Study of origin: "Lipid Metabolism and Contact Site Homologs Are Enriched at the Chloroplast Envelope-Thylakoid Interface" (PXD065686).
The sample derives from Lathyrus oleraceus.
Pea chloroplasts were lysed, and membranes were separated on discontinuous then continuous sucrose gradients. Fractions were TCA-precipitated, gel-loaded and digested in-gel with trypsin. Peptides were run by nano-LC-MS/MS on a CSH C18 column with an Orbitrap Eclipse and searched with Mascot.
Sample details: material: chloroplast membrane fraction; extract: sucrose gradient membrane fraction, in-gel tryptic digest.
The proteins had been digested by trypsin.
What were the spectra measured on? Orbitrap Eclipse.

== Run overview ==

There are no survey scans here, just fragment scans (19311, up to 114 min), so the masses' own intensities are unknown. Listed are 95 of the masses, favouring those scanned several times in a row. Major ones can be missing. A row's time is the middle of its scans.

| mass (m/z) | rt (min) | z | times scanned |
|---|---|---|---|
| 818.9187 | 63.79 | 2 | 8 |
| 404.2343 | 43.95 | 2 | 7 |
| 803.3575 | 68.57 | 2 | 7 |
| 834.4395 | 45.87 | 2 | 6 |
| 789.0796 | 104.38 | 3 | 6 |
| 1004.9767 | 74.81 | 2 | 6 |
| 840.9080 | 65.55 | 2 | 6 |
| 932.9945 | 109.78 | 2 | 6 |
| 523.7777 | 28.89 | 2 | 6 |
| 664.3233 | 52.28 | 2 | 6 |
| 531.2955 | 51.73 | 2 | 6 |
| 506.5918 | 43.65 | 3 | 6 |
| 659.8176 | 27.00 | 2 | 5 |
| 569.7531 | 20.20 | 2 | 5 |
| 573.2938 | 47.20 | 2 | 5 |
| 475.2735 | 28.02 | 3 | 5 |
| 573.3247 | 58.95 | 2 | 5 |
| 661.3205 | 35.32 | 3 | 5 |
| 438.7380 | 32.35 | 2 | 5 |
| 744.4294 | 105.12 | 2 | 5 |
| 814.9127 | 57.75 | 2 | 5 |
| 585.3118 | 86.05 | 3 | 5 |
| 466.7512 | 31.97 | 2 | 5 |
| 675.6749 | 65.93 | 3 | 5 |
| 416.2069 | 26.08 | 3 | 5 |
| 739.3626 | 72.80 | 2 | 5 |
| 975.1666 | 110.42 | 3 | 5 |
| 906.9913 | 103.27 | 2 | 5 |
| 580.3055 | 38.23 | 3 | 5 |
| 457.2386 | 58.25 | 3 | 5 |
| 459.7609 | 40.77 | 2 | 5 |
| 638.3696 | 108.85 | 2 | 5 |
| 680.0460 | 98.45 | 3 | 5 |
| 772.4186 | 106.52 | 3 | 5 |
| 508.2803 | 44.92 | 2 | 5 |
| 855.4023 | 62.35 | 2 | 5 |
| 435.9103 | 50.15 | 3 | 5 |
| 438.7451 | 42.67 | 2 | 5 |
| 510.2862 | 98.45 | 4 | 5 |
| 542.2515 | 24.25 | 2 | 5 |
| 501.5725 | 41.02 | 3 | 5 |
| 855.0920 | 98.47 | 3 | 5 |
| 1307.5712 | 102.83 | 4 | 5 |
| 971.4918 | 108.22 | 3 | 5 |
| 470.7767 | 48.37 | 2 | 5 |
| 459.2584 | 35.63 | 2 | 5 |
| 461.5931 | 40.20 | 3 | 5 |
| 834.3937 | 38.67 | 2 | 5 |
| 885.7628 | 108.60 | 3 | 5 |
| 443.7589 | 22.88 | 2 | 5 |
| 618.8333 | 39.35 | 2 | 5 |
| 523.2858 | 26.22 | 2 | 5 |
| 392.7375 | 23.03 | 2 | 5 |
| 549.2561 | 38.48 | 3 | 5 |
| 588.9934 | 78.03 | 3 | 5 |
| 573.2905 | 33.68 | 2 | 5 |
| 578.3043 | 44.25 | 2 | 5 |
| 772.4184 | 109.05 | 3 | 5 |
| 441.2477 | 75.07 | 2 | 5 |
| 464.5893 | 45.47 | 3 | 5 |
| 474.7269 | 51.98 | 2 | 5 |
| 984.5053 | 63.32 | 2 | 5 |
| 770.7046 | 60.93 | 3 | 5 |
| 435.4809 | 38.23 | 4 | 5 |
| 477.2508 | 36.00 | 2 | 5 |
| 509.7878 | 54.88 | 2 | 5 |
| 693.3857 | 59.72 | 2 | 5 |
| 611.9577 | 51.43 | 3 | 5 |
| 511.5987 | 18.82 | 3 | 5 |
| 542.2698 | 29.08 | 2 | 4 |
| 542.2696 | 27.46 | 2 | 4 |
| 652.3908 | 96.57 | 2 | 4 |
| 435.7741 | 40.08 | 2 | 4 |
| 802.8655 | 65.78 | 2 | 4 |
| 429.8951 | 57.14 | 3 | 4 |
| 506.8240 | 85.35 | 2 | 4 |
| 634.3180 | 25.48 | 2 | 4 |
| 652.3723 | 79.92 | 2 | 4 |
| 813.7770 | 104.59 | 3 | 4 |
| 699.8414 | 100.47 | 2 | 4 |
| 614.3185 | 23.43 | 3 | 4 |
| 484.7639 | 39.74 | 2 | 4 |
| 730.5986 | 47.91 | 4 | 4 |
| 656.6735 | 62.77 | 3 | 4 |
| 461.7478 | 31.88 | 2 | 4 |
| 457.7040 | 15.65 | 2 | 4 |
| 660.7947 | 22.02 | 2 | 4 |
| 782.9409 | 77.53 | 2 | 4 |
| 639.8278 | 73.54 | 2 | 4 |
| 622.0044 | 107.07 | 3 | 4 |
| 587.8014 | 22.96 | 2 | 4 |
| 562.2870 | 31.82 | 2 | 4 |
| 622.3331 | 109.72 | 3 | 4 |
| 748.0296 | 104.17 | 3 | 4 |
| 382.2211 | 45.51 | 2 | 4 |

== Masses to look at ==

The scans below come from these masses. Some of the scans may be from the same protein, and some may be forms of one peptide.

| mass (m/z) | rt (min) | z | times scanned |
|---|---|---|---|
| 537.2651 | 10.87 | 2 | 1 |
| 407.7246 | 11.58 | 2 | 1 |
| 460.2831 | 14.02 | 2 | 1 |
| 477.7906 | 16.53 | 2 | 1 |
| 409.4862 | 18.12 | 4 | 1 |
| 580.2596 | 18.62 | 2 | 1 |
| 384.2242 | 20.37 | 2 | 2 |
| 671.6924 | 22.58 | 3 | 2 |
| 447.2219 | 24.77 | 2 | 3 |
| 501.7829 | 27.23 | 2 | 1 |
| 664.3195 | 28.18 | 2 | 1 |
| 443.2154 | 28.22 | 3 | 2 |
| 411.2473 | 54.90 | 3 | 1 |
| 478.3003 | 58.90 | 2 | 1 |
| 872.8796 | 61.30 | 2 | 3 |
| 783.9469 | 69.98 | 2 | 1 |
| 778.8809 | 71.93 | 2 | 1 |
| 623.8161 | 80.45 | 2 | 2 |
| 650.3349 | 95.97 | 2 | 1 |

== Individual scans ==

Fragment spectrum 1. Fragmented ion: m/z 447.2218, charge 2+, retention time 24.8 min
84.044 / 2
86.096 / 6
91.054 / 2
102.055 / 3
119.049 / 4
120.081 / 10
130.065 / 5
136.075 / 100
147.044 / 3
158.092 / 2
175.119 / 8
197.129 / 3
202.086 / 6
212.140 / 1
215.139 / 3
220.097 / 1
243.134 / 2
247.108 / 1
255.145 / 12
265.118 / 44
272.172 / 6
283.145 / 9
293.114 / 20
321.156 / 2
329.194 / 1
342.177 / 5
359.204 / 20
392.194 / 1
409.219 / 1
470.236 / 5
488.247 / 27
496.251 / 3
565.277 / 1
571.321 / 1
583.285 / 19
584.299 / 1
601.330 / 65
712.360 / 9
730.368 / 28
Assignments: immonium E-H2O (84.04), immonium L/I (86.10), immonium E (102.06), immonium Y (136.08), y1-NH3 (158.09), y1 (175.12), internal EI-CO (215.14), internal EI (243.13), y2-NH3 (255.15), a2 (265.12), y2 (272.17), b2 (293.11), y3-NH3 (342.18), y3 (359.20), y4-H2O (470.24), y4 (488.25), y5-NH3 (584.30), y5 (601.33), y6-H2O (712.36), y6 (730.37)
Rank 1: YEIESPR (0.99)
Protein: Inactive ATP-dependent zinc metalloprotease FTSHI 1 (KIW84_070709, A0A9D4VH19)

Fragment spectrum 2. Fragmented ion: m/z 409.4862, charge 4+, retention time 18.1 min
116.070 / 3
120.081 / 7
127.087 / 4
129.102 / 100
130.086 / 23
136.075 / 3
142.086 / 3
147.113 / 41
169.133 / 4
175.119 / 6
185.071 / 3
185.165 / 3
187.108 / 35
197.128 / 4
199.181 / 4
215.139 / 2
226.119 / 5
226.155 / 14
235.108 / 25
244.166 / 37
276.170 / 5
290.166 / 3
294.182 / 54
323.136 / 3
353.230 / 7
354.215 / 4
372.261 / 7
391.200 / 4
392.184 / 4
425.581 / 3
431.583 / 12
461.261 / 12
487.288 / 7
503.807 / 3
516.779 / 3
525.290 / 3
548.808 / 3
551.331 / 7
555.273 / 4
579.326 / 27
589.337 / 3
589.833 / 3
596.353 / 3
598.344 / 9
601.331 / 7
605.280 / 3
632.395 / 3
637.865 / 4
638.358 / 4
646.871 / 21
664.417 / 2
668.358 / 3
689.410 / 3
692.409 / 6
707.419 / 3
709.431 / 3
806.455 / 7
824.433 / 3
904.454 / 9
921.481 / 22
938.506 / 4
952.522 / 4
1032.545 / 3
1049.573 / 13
Assignments: y1-H2O (129.10), y1-NH3 (130.09), y1 (147.11), a2 (169.13), b2 (197.13), b5++ (290.17), b3 (353.23), b11+++ (425.58), b9-NH3++ (516.78), b9++ (525.29), a5 (551.33), b5 (579.33), b11++ (637.87), a6 (664.42), b6 (692.41), b7 (806.46), b8-NH3 (904.45), b8 (921.48), b9-NH3 (1032.55), b9 (1049.57)
Rank 1: PVRPEINDKPKDVK (0.75); else DVKPVRPEINDKPK (0.15)
Another sequence also explains some of the peaks.

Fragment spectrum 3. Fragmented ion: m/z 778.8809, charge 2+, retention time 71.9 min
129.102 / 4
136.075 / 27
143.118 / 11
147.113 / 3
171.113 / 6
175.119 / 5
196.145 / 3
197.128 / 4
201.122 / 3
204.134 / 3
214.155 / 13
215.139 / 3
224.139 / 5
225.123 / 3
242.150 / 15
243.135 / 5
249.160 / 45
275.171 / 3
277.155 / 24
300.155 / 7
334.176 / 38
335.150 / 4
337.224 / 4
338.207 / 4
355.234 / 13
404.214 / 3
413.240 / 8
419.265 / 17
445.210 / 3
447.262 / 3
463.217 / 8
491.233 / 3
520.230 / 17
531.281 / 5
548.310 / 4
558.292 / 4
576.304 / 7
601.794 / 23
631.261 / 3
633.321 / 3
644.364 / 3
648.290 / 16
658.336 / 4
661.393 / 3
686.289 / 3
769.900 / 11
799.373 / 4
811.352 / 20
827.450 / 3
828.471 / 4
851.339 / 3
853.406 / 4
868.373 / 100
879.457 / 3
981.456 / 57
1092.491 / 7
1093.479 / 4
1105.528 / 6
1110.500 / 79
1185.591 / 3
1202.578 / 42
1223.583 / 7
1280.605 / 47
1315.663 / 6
Assignments: immonium Y (136.08), internal LG-CO (143.12), internal LG (171.11), y1 (175.12), internal IE-CO (215.14), internal IE-H2O (225.12), internal IE (243.14), a2 (249.16), b2 (277.16), internal GIE (300.16), b3 (334.18), y2 (335.15), internal LGIE (413.24), a4 (419.27), b4 (447.26), internal ELGY (463.22), y8++ (491.23), y4 (520.23), a5 (548.31), b5-H2O (558.29), b5 (576.30), y5-NH3 (631.26), y5 (648.29), y6 (811.35), y7-NH3 (851.34), y7 (868.37), y8 (981.46), y9-H2O (1092.49), y9-NH3 (1093.48), y9 (1110.50), y10 (1223.58), y11 (1280.61)
Rank 1: YLGIELGYQGQC[Carbamidomethyl]R (0.99)
Protein: Inactive ATP-dependent zinc metalloprotease FTSHI 1 (KIW84_070709, A0A9D4VH19)

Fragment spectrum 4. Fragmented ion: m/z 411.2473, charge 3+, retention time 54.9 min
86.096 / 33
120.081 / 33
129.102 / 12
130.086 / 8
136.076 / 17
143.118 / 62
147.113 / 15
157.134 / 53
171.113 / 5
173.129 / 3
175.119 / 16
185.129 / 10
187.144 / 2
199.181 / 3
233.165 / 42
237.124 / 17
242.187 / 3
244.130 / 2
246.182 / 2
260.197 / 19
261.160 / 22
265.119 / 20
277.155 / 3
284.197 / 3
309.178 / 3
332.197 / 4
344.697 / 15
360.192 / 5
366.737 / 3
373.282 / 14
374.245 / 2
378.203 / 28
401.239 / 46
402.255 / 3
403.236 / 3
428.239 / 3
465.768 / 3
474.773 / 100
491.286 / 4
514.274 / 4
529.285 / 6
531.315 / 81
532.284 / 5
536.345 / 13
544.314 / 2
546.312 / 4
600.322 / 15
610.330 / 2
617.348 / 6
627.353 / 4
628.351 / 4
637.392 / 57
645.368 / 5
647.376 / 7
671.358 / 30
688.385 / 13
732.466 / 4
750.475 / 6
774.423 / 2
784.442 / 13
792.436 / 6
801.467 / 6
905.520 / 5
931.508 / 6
Assignments: immonium L/I (86.10), immonium F (120.08), a2 (143.12), internal LA-CO (157.13), b2 (171.11), y1 (175.12), internal LA (185.13), internal IF-CO (233.17), internal AAT (244.13), internal IF (261.16), b3 (284.20), y5++ (309.18), internal FLA (332.20), y6++ (344.70), internal IIF (374.25), y7++ (401.24), internal FLAA (403.24), y3-NH3 (428.24), y8-H2O++ (465.77), y8++ (474.77), y4-NH3 (529.29), y9++ (531.32), y4 (546.31), y5-NH3 (600.32), y5 (617.35), y6-NH3 (671.36), y6 (688.39), y7-NH3 (784.44), y7 (801.47), y8-NH3 (931.51)
Rank 1: GIIFLAATNRR (0.99)
Protein: Inactive ATP-dependent zinc metalloprotease FTSHI 1 (KIW84_070709, A0A9D4VH19)

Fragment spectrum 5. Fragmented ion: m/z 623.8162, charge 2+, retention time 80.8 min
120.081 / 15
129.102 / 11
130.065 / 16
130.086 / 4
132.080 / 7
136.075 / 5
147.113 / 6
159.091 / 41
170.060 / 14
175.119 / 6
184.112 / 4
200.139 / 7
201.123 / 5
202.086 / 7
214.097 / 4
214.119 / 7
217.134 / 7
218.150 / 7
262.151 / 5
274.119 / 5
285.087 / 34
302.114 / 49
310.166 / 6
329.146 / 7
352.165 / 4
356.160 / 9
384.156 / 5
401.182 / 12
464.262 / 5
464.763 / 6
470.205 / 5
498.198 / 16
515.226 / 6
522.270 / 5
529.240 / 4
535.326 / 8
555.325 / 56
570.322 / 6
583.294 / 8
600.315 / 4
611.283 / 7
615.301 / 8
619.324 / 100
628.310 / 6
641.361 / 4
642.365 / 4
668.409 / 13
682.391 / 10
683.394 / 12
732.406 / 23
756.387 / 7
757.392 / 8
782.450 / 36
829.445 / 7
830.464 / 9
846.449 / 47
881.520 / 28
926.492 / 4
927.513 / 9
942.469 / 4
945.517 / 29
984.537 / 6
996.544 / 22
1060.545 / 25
Assignments: immonium W (159.09), y1 (175.12), internal LS (201.12), internal VN (214.12), y2 (262.15), a2 (274.12), b2 (302.11), y5++ (310.17), internal DVN (329.15), b3 (401.18), y8-H2O++ (464.26), y8-H2O++ isotope (464.76), b4-NH3 (498.20), b4 (515.23), y4 (522.27), y5-CH4SO (555.33), a5 (600.32), b5-NH3 (611.28), prec-NH3++ (615.30), y5 (619.32), b5 (628.31), y6-CH4SO (668.41), y6 (732.41), y7-CH4SO (782.45), y7 (846.45), y8-CH4SO (881.52), y8-H2O (927.51), y8 (945.52), y9-CH4SO (996.54), y9 (1060.55)
Rank 1: WDVNLPM[Oxidation]LSR (0.99)
Protein: Protein-S-isoprenylcysteine O-methyltransferase (KIW84_044580, A0A9D4XKX7)
Probable second peptide in the scan: KLEQAADQGPFFGFIAK [z=3] - y1 (147.11), y2 (218.15), y5 (535.33), b5 (570.32), b6 (641.36), y6 (682.39), b7 (756.39)

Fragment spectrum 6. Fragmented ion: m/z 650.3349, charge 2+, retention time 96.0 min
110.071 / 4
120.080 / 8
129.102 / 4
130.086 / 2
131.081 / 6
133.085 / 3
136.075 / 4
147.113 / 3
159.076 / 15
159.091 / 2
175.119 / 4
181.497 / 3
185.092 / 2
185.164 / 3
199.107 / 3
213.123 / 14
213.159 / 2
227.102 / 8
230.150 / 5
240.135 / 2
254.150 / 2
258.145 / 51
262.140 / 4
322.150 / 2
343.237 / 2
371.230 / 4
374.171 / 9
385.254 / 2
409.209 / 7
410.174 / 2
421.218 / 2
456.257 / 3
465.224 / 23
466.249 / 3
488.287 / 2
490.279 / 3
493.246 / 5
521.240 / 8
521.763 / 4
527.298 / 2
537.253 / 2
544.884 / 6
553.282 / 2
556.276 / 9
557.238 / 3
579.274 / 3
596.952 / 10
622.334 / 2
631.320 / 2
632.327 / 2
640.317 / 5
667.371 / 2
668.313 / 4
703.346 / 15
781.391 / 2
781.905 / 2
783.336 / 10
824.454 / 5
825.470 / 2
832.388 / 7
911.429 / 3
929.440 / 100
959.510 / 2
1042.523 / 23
Assignments: immonium F (120.08), y1-H2O (129.10), y1-NH3 (130.09), a2 (131.08), y1 (147.11), b2 (159.08), internal VL-CO (185.16), internal PE-CO (199.11), internal VL (213.16), internal PE (227.10), a3 (230.15), b3-H2O (240.14), b3 (258.15), y2 (262.14), a4 (343.24), b4 (371.23), internal PEF (374.17), y3 (409.21), internal FFD (410.17), y7++ (465.22), internal PEFF (521.24), y8++ (521.76), y4 (556.28), internal FFFD (557.24), y5 (703.35), internal PEFFFD (783.34), y6 (832.39), y7-H2O (911.43), y7 (929.44), y8 (1042.52)
Rank 1: TGVLPEFFFDK (0.99)
Protein: Flavin-containing monooxygenase (KIW84_010513, A0A9D4YMF6)

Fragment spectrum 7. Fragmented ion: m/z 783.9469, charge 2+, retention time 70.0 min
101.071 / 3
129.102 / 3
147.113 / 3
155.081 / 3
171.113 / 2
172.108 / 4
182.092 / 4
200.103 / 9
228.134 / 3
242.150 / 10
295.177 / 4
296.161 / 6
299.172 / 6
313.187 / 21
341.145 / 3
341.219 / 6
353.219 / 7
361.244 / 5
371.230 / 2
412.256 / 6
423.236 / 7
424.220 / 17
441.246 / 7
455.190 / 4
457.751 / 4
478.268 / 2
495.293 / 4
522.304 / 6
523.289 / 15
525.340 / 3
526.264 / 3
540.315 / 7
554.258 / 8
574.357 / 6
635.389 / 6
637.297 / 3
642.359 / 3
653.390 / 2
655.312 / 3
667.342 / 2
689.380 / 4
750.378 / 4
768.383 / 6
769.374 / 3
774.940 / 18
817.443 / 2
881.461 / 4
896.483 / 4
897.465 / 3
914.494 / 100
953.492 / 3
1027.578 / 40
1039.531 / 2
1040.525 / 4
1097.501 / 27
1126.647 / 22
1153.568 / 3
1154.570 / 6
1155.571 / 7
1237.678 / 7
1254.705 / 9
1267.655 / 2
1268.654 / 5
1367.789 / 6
Assignments: a1 (101.07), y1-H2O (129.10), y1 (147.11), a2 (172.11), b2-H2O (182.09), b2 (200.10), internal QV (228.13), internal LQ (242.15), b3-H2O (295.18), b3-NH3 (296.16), b3 (313.19), internal PQD (341.15), internal LQV (341.22), y3 (361.24), internal ALQV (412.26), b4-H2O (423.24), b4-NH3 (424.22), b4 (441.25), internal PQDN (455.19), y8++ (457.75), b5-H2O (522.30), b5-NH3 (523.29), b5 (540.32), internal PQDNV (554.26), y5 (574.36), b6-H2O (635.39), y6 (689.38), prec-H2O++ (774.94), y7 (817.44), y8-H2O (896.48), y8-NH3 (897.47), y8 (914.49), y9 (1027.58), y10 (1126.65), y11-NH3 (1237.68), y11 (1254.71), y12 (1367.79)
Rank 1: QALQVLPQDNVTLK (0.99)
Protein: Translation initiation factor IF-2, chloroplastic (KIW84_010146, A0A9D4YJ53)

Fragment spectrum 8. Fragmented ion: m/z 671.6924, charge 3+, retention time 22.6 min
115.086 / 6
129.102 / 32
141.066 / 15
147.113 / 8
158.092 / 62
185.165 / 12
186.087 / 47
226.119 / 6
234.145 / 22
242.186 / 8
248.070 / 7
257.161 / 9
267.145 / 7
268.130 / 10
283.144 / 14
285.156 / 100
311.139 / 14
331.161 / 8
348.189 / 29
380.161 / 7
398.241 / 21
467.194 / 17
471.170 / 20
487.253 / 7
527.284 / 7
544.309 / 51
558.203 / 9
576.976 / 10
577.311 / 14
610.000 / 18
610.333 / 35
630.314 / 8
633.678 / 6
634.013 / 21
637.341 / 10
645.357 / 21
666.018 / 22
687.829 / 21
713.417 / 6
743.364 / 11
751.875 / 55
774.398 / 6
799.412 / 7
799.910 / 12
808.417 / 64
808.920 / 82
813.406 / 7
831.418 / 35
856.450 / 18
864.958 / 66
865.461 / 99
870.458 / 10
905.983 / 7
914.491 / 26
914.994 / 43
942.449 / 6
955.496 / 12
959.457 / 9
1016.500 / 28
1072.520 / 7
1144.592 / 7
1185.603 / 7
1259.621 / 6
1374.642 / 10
Assignments: y1-H2O (129.10), y1 (147.11), a2 (158.09), b2 (186.09), y2 (234.15), internal LK (242.19), a3 (257.16), b3-H2O (267.15), b3-NH3 (268.13), b3 (285.16), y3-NH3 (331.16), y3 (348.19), b4 (398.24), internal KDDK (487.25), y5-NH3 (527.28), y5 (544.31), y16+++ (576.98), y16+++ isotope (577.31), y17+++ (610.00), y17+++ isotope (610.33), y12++ (630.31), y18+++ (633.68), y6 (645.36), prec-NH3+++ (666.02), y13++ (687.83), y14-NH3++ (743.36), y14++ (751.88), y7 (774.40), y15-H2O++ (799.41), y15-NH3++ (799.91), y15++ (808.42), y15++ isotope (808.92), y8-H2O (813.41), y8 (831.42), y16-NH3++ (856.45), y16++ (864.96), y16++ isotope (865.46), y17-NH3++ (905.98), y17++ (914.49), y17++ isotope (914.99), y9-NH3 (942.45), y10 (1016.50), y11 (1144.59), y12 (1259.62), y13 (1374.64)
Rank 1: NAVILKDDKGQGETPVNSK (0.99)
Protein: Translation initiation factor IF-2, chloroplastic (KIW84_010146, A0A9D4YJ53)

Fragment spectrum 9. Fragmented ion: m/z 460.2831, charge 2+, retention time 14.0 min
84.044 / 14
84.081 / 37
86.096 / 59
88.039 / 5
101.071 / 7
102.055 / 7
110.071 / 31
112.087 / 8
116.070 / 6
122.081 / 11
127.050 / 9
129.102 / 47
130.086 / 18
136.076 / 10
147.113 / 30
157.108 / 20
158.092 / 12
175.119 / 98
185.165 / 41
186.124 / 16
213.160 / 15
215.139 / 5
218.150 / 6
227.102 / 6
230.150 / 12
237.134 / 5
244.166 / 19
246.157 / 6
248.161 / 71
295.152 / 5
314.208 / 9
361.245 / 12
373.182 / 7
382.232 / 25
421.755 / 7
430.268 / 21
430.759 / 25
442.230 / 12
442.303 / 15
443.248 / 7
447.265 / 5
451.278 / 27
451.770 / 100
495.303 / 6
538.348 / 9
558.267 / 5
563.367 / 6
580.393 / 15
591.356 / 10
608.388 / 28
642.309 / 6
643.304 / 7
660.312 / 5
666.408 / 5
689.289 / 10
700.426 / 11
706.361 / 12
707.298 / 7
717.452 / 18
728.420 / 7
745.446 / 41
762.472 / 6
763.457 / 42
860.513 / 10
Assignments: immonium Q-NH3 (84.04), immonium L/I (86.10), immonium Q (101.07), immonium H (110.07), immonium R-NH3 (112.09), y1-H2O (157.11), y1-NH3 (158.09), y1 (175.12), b2-NH3 (237.13), y2-NH3 (295.15), y6++ (382.23), prec-H2O++ (451.28), prec-NH3++ (451.77), b4 (495.30), y4 (538.35), a5 (580.39), b5-NH3 (591.36), b5 (608.39), y5 (666.41), a6 (717.45), b6-NH3 (728.42), b6 (745.45), y6 (763.46)
Rank 1: RPQLLHR (0.99)
Protein: Inactive ATP-dependent zinc metalloprotease FTSHI 1 (KIW84_070709, A0A9D4VH19)

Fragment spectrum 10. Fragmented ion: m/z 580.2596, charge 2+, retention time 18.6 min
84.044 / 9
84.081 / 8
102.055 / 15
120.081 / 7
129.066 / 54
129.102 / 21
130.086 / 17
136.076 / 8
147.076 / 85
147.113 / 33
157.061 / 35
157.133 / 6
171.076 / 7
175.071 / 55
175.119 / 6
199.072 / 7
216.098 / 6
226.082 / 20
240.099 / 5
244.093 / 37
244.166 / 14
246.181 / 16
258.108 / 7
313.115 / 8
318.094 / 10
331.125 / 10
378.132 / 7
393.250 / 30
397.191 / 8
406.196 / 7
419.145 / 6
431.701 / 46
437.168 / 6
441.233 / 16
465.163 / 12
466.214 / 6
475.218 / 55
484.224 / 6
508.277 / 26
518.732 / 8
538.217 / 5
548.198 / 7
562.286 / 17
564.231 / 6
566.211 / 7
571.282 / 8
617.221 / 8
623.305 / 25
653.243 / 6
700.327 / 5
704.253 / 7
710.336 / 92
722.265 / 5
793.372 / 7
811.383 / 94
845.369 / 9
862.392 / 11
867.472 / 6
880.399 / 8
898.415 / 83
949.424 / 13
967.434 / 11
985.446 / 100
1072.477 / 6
Assignments: immonium K-NH3 (84.08), immonium F (120.08), y1-H2O (129.10), y1-NH3 (130.09), a2 (147.08), y1 (147.11), b2-H2O (157.06), b2 (175.07), b3-H2O (244.09), y2 (246.18), internal SDD (318.09), b4-H2O (331.13), internal DDF (378.13), y3 (393.25), y7-H2O++ (397.19), y7++ (406.20), internal SDDF (465.16), y9-H2O++ (484.22), y4 (508.28), y5 (623.31), y6 (710.34), y7-H2O (793.37), y7 (811.38), y8-H2O (880.40), y8 (898.42), y9-H2O (967.43), y9 (985.45), y10 (1072.48)
Rank 1: SSSSTSDDFVK (0.99)
Protein: Inactive ATP-dependent zinc metalloprotease FTSHI 1 (KIW84_070709, A0A9D4VH19)

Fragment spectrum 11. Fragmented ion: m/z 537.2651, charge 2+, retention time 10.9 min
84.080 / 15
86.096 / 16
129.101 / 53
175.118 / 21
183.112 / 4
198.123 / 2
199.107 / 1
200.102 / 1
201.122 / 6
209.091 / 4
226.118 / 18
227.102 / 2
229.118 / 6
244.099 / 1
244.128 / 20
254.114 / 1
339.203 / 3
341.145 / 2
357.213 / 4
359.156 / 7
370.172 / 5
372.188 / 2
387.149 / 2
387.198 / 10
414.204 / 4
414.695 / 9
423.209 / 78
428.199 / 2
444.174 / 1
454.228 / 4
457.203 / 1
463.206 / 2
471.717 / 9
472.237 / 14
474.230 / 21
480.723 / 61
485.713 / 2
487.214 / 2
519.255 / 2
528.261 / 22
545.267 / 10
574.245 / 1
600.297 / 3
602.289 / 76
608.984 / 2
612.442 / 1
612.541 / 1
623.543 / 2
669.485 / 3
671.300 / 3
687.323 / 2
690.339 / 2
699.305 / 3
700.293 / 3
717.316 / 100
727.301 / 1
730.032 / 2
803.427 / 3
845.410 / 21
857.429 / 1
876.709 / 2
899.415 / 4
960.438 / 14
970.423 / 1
Assignments: immonium K-NH3 (84.08), immonium L/I (86.10), y1 (175.12), a2 (201.12), b2 (229.12), internal DK (244.13), b3-H2O (339.20), b3 (357.21), internal DKD (359.16), y3-NH3 (370.17), internal KDGA (372.19), y3 (387.20), y8-H2O++ (414.20), y8-NH3++ (414.70), y8++ (423.21), b4-H2O (454.23), y4-NH3 (457.20), y9-H2O++ (471.72), b4 (472.24), y4 (474.23), y9++ (480.72), prec-H2O++ (528.26), y5 (545.27), b6 (600.30), y6 (602.29), y7-H2O (699.31), y7-NH3 (700.29), y7 (717.32), y8 (845.41), b9 (899.42), y9 (960.44)
Rank 1: IDKDGASPDR (0.99)
Protein: Translation initiation factor IF-2, chloroplastic (KIW84_010146, A0A9D4YJ53)

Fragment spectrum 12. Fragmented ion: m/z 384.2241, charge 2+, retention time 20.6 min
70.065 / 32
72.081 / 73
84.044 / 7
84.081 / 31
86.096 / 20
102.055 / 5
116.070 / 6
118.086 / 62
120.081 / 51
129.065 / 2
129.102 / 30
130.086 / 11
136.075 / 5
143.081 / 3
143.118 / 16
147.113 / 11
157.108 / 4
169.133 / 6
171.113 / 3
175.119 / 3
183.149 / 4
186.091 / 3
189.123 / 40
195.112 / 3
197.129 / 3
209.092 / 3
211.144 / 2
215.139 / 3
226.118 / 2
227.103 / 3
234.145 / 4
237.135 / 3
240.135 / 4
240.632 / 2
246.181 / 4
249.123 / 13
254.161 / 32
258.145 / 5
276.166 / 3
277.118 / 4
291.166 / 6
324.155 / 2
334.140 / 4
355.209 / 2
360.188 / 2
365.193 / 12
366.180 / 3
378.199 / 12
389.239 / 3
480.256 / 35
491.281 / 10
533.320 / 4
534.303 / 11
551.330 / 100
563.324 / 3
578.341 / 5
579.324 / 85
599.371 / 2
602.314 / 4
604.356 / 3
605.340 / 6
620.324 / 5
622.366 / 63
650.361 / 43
Assignments: immonium P (70.07), immonium V (72.08), immonium E-H2O (84.04), immonium E (102.06), y1 (118.09), internal PV-CO (169.13), y2-H2O (171.11), y2 (189.12), internal PV (197.13), internal PE-H2O (209.09), internal PE (227.10), b2-NH3 (237.14), b4++ (240.63), b2 (254.16), internal PEP (324.16), a3 (355.21), b3-H2O (365.19), b3-NH3 (366.18), b4 (480.26), a5 (551.33), b5 (579.32), a6 (622.37), b6 (650.36)
Rank 1: RPEPVAV (0.85)
Protein: ribulose-phosphate 3-epimerase (Q8S4X2)

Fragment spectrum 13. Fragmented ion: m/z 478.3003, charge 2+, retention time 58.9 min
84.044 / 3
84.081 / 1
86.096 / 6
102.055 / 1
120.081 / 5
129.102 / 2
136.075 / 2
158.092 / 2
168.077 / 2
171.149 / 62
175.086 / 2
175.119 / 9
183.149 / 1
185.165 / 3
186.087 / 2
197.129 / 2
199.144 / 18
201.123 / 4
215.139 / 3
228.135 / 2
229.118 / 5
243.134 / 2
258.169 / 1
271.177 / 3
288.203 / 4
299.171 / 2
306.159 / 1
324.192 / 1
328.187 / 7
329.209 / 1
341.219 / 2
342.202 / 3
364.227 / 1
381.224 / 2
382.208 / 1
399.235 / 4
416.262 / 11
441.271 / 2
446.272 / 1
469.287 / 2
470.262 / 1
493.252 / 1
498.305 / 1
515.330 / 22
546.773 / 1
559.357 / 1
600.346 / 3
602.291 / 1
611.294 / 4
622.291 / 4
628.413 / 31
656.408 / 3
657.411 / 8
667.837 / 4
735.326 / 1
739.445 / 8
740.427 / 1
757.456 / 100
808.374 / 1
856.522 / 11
Assignments: immonium E-H2O (84.04), immonium L/I (86.10), immonium E (102.06), y1-NH3 (158.09), a2 (171.15), y1 (175.12), b2 (199.14), internal VE-CO (201.12), internal EL-CO (215.14), internal VQ (228.14), internal VE (229.12), internal EL (243.13), y4++ (258.17), y2-NH3 (271.18), y2 (288.20), internal VEL-H2O (324.19), b3 (328.19), internal LVQ (341.22), internal VEL (342.20), y3-NH3 (399.24), y3 (416.26), b4 (441.27), internal ELVQ (470.26), y4-NH3 (498.31), y4 (515.33), y5 (628.41), y6-H2O (739.45), y6-NH3 (740.43), y6 (757.46), y7 (856.52)
Rank 1: VVELVQLR (0.99)
Protein: Protein LOW PSII ACCUMULATION 1 (KIW84_030999, A0A9D5B016)
Probable second peptide in the scan: QGIPLITGR [z=2] - b2 (186.09), b3 (299.17), y4 (446.27), y5 (559.36), y6 (656.41)

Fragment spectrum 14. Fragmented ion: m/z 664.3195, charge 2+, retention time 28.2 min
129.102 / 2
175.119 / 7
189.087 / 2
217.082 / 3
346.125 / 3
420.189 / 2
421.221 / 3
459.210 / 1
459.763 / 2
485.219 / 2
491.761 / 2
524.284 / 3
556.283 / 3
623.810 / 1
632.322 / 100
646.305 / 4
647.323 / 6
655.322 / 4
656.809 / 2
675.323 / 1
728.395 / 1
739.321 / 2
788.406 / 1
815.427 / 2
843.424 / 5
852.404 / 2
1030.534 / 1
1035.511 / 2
Assignments: y1 (175.12), a2 (189.09), b2 (217.08), b3 (346.13), y3-CH4SO (421.22), b4 (459.21), y7-CH4SO++ (459.76), y3 (485.22), y7++ (491.76), y8-CH4SO++ (524.28), y8++ (556.28), prec-CH4SO++ (632.32), b6 (728.40), y5-NH3 (739.32), a7 (815.43), b7 (843.42), y6-NH3 (852.40)
Rank 1: SEELIRDM[Oxidation]YR (0.99)
Protein: Inactive ATP-dependent zinc metalloprotease FTSHI 1 (KIW84_070709, A0A9D4VH19)

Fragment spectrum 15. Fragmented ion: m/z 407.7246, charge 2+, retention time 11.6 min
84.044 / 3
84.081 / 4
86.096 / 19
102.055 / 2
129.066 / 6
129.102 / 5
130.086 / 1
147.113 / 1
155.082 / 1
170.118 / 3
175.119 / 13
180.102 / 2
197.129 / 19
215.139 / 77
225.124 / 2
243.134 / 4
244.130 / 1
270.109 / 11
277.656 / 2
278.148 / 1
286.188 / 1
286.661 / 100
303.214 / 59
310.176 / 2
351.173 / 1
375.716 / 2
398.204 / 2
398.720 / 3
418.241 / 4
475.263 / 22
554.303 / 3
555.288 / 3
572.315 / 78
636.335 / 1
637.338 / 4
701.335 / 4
Assignments: immonium E-H2O (84.04), immonium K-NH3 (84.08), immonium L/I (86.10), a1 (102.06), internal PG (155.08), y1 (175.12), a2 (215.14), b2-H2O (225.12), b2 (243.13), internal DK (244.13), internal PGD (270.11), y5-H2O++ (277.66), y5-NH3++ (278.15), y2-NH3 (286.19), y5++ (286.66), y2 (303.21), internal PGDK (398.20), prec-H2O++ (398.72), y3 (418.24), y4 (475.26), y5-H2O (554.30), y5-NH3 (555.29), y5 (572.32)
Rank 1: EIPGDKR (0.99)
Protein: Inactive ATP-dependent zinc metalloprotease FTSHI 1 (KIW84_070709, A0A9D4VH19)

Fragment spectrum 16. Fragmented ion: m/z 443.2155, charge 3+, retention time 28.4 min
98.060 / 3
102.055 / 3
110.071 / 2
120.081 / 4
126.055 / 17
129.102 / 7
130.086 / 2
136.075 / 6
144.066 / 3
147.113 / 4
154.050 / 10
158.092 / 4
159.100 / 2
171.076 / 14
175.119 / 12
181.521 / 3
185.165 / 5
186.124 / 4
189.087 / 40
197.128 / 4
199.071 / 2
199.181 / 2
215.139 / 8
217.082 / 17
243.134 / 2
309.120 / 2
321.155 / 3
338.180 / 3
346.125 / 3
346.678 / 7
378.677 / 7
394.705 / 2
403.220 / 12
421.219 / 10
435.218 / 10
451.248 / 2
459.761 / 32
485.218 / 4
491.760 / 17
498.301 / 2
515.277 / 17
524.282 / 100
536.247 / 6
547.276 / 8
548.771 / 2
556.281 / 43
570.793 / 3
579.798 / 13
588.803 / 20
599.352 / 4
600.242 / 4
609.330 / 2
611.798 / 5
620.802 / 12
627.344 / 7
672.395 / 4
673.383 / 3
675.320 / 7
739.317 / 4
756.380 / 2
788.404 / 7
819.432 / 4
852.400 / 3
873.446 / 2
Same neutral mass as scan 14, at another charge and at about the same time. The peaks in common include scan 14's b2, b3, y1, y3, y7++ and y8++.
Assignments: immonium E (102.06), immonium Y (136.08), y1-NH3 (158.09), y1 (175.12), a2 (189.09), b2-H2O (199.07), b2 (217.08), y2-NH3 (321.16), y2 (338.18), b3 (346.13), y5-CH4SO++ (346.68), y5++ (378.68), y6-CH4SO++ (403.22), y3-CH4SO (421.22), y6++ (435.22), y7-CH4SO++ (459.76), y3 (485.22), y7++ (491.76), internal LIRD (498.30), y8-CH4SO++ (524.28), y4-CH4SO (536.25), y8-H2O++ (547.28), y8++ (556.28), y9-CH4SO++ (588.80), y4 (600.24), y9-H2O++ (611.80), y9++ (620.80), y5-NH3 (739.32), y6-NH3 (852.40)
Rank 1: SEELIRDM[Oxidation]YR (0.99)
Protein: Inactive ATP-dependent zinc metalloprotease FTSHI 1 (KIW84_070709, A0A9D4VH19)

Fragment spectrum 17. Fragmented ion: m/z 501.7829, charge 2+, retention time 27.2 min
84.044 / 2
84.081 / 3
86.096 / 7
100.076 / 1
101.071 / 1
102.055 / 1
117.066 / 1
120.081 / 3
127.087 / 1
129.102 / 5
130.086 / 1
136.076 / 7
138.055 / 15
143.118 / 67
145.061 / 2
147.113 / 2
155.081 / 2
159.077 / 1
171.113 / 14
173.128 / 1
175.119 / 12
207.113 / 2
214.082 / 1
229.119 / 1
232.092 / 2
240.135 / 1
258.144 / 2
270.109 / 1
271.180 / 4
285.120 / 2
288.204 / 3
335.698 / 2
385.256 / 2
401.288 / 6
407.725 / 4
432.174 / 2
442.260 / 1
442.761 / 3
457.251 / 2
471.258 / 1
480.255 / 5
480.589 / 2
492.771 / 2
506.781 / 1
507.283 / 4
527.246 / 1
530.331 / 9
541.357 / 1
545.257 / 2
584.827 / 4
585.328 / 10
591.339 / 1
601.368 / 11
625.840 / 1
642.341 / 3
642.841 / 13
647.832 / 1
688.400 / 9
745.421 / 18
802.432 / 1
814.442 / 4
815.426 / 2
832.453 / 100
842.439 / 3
Assignments: immonium E-H2O (84.04), immonium L/I (86.10), immonium E (102.06), internal SG-CO (117.07), a2 (143.12), internal SG (145.06), internal SA (159.08), b2 (171.11), y1 (175.12), internal SGS-H2O (214.08), internal SGS (232.09), b3-H2O (240.14), b3 (258.14), y2-NH3 (271.18), y2 (288.20), y6-H2O++ (335.70), y3 (401.29), y8-H2O++ (407.73), y4 (530.33), y5 (601.37), y6 (688.40), y7 (745.42), y8-H2O (814.44), y8-NH3 (815.43), y8 (832.45)
Rank 1: AVSGSAEIIR (0.99)
Protein: Phosphotyrosine protein phosphatase domain-containing protein (KIW84_066150, A0A9D4WF10)

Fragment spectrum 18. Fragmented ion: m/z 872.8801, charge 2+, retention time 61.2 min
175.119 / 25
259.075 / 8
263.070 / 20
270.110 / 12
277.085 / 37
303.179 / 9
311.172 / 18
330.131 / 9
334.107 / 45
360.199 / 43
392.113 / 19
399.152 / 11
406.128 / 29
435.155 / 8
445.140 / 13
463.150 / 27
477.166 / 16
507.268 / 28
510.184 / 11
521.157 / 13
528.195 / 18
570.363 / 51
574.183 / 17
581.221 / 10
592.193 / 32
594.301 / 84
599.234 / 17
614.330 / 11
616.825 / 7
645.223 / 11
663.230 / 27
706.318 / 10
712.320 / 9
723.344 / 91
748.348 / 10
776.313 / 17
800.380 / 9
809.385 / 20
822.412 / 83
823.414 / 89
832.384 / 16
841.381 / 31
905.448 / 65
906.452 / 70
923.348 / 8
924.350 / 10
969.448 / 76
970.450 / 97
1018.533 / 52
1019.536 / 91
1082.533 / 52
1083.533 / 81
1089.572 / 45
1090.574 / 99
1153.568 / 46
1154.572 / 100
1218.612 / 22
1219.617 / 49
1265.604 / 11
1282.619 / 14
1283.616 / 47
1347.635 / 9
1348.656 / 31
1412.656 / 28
Assignments: y1 (175.12), b3-CH4SO (270.11), y2 (303.18), internal EEA (330.13), b3 (334.11), y3 (360.20), internal DM[Oxidation]E (392.11), b4-CH4SO (399.15), internal M[Oxidation]EE (406.13), a4 (435.16), b4-H2O (445.14), b4 (463.15), internal M[Oxidation]EEA (477.17), y4 (507.27), internal DM[Oxidation]EE (521.16), b5-CH4SO (528.20), b5-H2O (574.18), b5 (592.19), y5 (594.30), b6-CH4SO (599.23), b6-H2O (645.22), b6 (663.23), b7-CH4SO (712.32), y6 (723.34), b7 (776.31), y7 (822.41), y8-CH4SO (905.45), y8-CH4SO isotope (906.45), b8 (923.35), y8 (969.45), y9-CH4SO (1018.53), y9 (1082.53), y10-CH4SO (1089.57), y10 (1153.57), y11-CH4SO (1218.61), y11 (1282.62)
Rank 1: ADM[Oxidation]EEALM[Oxidation]VESFGQR (0.99)
Protein: Protein-S-isoprenylcysteine O-methyltransferase (KIW84_044580, A0A9D4XKX7)

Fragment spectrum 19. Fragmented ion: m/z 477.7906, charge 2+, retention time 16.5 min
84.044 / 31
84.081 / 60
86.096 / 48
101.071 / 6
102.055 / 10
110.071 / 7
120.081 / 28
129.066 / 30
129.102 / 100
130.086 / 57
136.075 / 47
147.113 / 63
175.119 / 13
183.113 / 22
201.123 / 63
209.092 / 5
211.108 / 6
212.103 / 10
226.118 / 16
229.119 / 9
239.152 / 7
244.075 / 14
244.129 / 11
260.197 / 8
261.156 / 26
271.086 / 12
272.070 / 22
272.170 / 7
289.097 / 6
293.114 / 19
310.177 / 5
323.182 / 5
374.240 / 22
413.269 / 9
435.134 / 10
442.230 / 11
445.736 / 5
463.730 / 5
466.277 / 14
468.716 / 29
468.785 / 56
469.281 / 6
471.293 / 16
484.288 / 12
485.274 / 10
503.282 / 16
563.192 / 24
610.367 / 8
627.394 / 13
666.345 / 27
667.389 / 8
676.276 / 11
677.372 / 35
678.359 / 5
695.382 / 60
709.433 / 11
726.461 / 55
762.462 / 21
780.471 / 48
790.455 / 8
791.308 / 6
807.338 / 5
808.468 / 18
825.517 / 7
Assignments: immonium E-H2O (84.04), immonium K-NH3 (84.08), immonium L/I (86.10), a1 (102.06), y1-H2O (129.10), y1-NH3 (130.09), y1 (147.11), a2 (201.12), b2-H2O (211.11), internal PN (212.10), b2 (229.12), y2 (260.20), b3-H2O (310.18), y3 (374.24), y7++ (413.27), b4-H2O (466.28), prec-H2O++ (468.79), prec-NH3++ (469.28), y4 (471.29), b4 (484.29), y5-NH3 (610.37), y5 (627.39), a6 (667.39), b6-H2O (677.37), b6-NH3 (678.36), b6 (695.38), y6-NH3 (709.43), y6 (726.46), a7 (780.47), b7-H2O (790.46), b7 (808.47)
Rank 1: EVVRPNIK (0.99)
Protein: Translation initiation factor IF-2, chloroplastic (KIW84_010146, A0A9D4YJ53)

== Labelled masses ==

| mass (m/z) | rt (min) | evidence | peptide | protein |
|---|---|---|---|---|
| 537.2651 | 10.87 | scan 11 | IDKDGASPDR | Translation initiation factor IF-2, chloroplastic (A0A9D4YJ53) |
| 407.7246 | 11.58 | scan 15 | EIPGDKR | Inactive ATP-dependent zinc metalloprotease FTSHI 1 (A0A9D4VH19) |
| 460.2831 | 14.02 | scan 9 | RPQLLHR | Inactive ATP-dependent zinc metalloprotease FTSHI 1 (A0A9D4VH19) |
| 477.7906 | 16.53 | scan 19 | EVVRPNIK | Translation initiation factor IF-2, chloroplastic (A0A9D4YJ53) |
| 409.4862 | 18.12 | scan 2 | PVRPEINDKPKDVK (uncertain) | - |
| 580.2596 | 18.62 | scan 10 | SSSSTSDDFVK | Inactive ATP-dependent zinc metalloprotease FTSHI 1 (A0A9D4VH19) |
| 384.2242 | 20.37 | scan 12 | RPEPVAV | ribulose-phosphate 3-epimerase (Q8S4X2) |
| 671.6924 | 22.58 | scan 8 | NAVILKDDKGQGETPVNSK | Translation initiation factor IF-2, chloroplastic (A0A9D4YJ53) |
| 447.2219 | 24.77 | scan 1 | YEIESPR | Inactive ATP-dependent zinc metalloprotease FTSHI 1 (A0A9D4VH19) |
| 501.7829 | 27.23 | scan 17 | AVSGSAEIIR | Phosphotyrosine protein phosphatase domain-containing protein (A0A9D4WF10) |
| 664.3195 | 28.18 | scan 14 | SEELIRDM[Oxidation]YR | Inactive ATP-dependent zinc metalloprotease FTSHI 1 (A0A9D4VH19) |
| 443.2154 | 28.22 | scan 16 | SEELIRDM[Oxidation]YR | Inactive ATP-dependent zinc metalloprotease FTSHI 1 (A0A9D4VH19) |
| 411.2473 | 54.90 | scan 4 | GIIFLAATNRR | Inactive ATP-dependent zinc metalloprotease FTSHI 1 (A0A9D4VH19) |
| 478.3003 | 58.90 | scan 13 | VVELVQLR | Protein LOW PSII ACCUMULATION 1 (A0A9D5B016) |
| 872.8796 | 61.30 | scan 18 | ADM[Oxidation]EEALM[Oxidation]VESFGQR | Protein-S-isoprenylcysteine O-methyltransferase (A0A9D4XKX7) |
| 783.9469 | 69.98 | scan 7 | QALQVLPQDNVTLK | Translation initiation factor IF-2, chloroplastic (A0A9D4YJ53) |
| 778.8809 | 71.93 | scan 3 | YLGIELGYQGQC[Carbamidomethyl]R | Inactive ATP-dependent zinc metalloprotease FTSHI 1 (A0A9D4VH19) |
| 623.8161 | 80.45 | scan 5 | WDVNLPM[Oxidation]LSR | Protein-S-isoprenylcysteine O-methyltransferase (A0A9D4XKX7) |
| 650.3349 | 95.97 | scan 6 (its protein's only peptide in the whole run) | TGVLPEFFFDK | Flavin-containing monooxygenase (A0A9D4YMF6) (rests on one peptide) |

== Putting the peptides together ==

- Scans 1, 3, 4, 9, 10, 14, 15 and 16: 7 peptides of Inactive ATP-dependent zinc metalloprotease FTSHI 1 (KIW84_070709, A0A9D4VH19). These scans cover residues 45-55, 194-200, 227-233, 552-562, 660-672, 728-734 and 830-839 of its 912 residues.
- Scans 5 and 18: 2 peptides of Protein-S-isoprenylcysteine O-methyltransferase (KIW84_044580, A0A9D4XKX7). These scans cover residues 249-258 and 371-385 of its 412 residues.
- Scans 7, 8, 11 and 19: 4 peptides of Translation initiation factor IF-2, chloroplastic (KIW84_010146, A0A9D4YJ53). These scans cover residues 228-235, 287-305, 610-619 and 824-837 of its 1022 residues.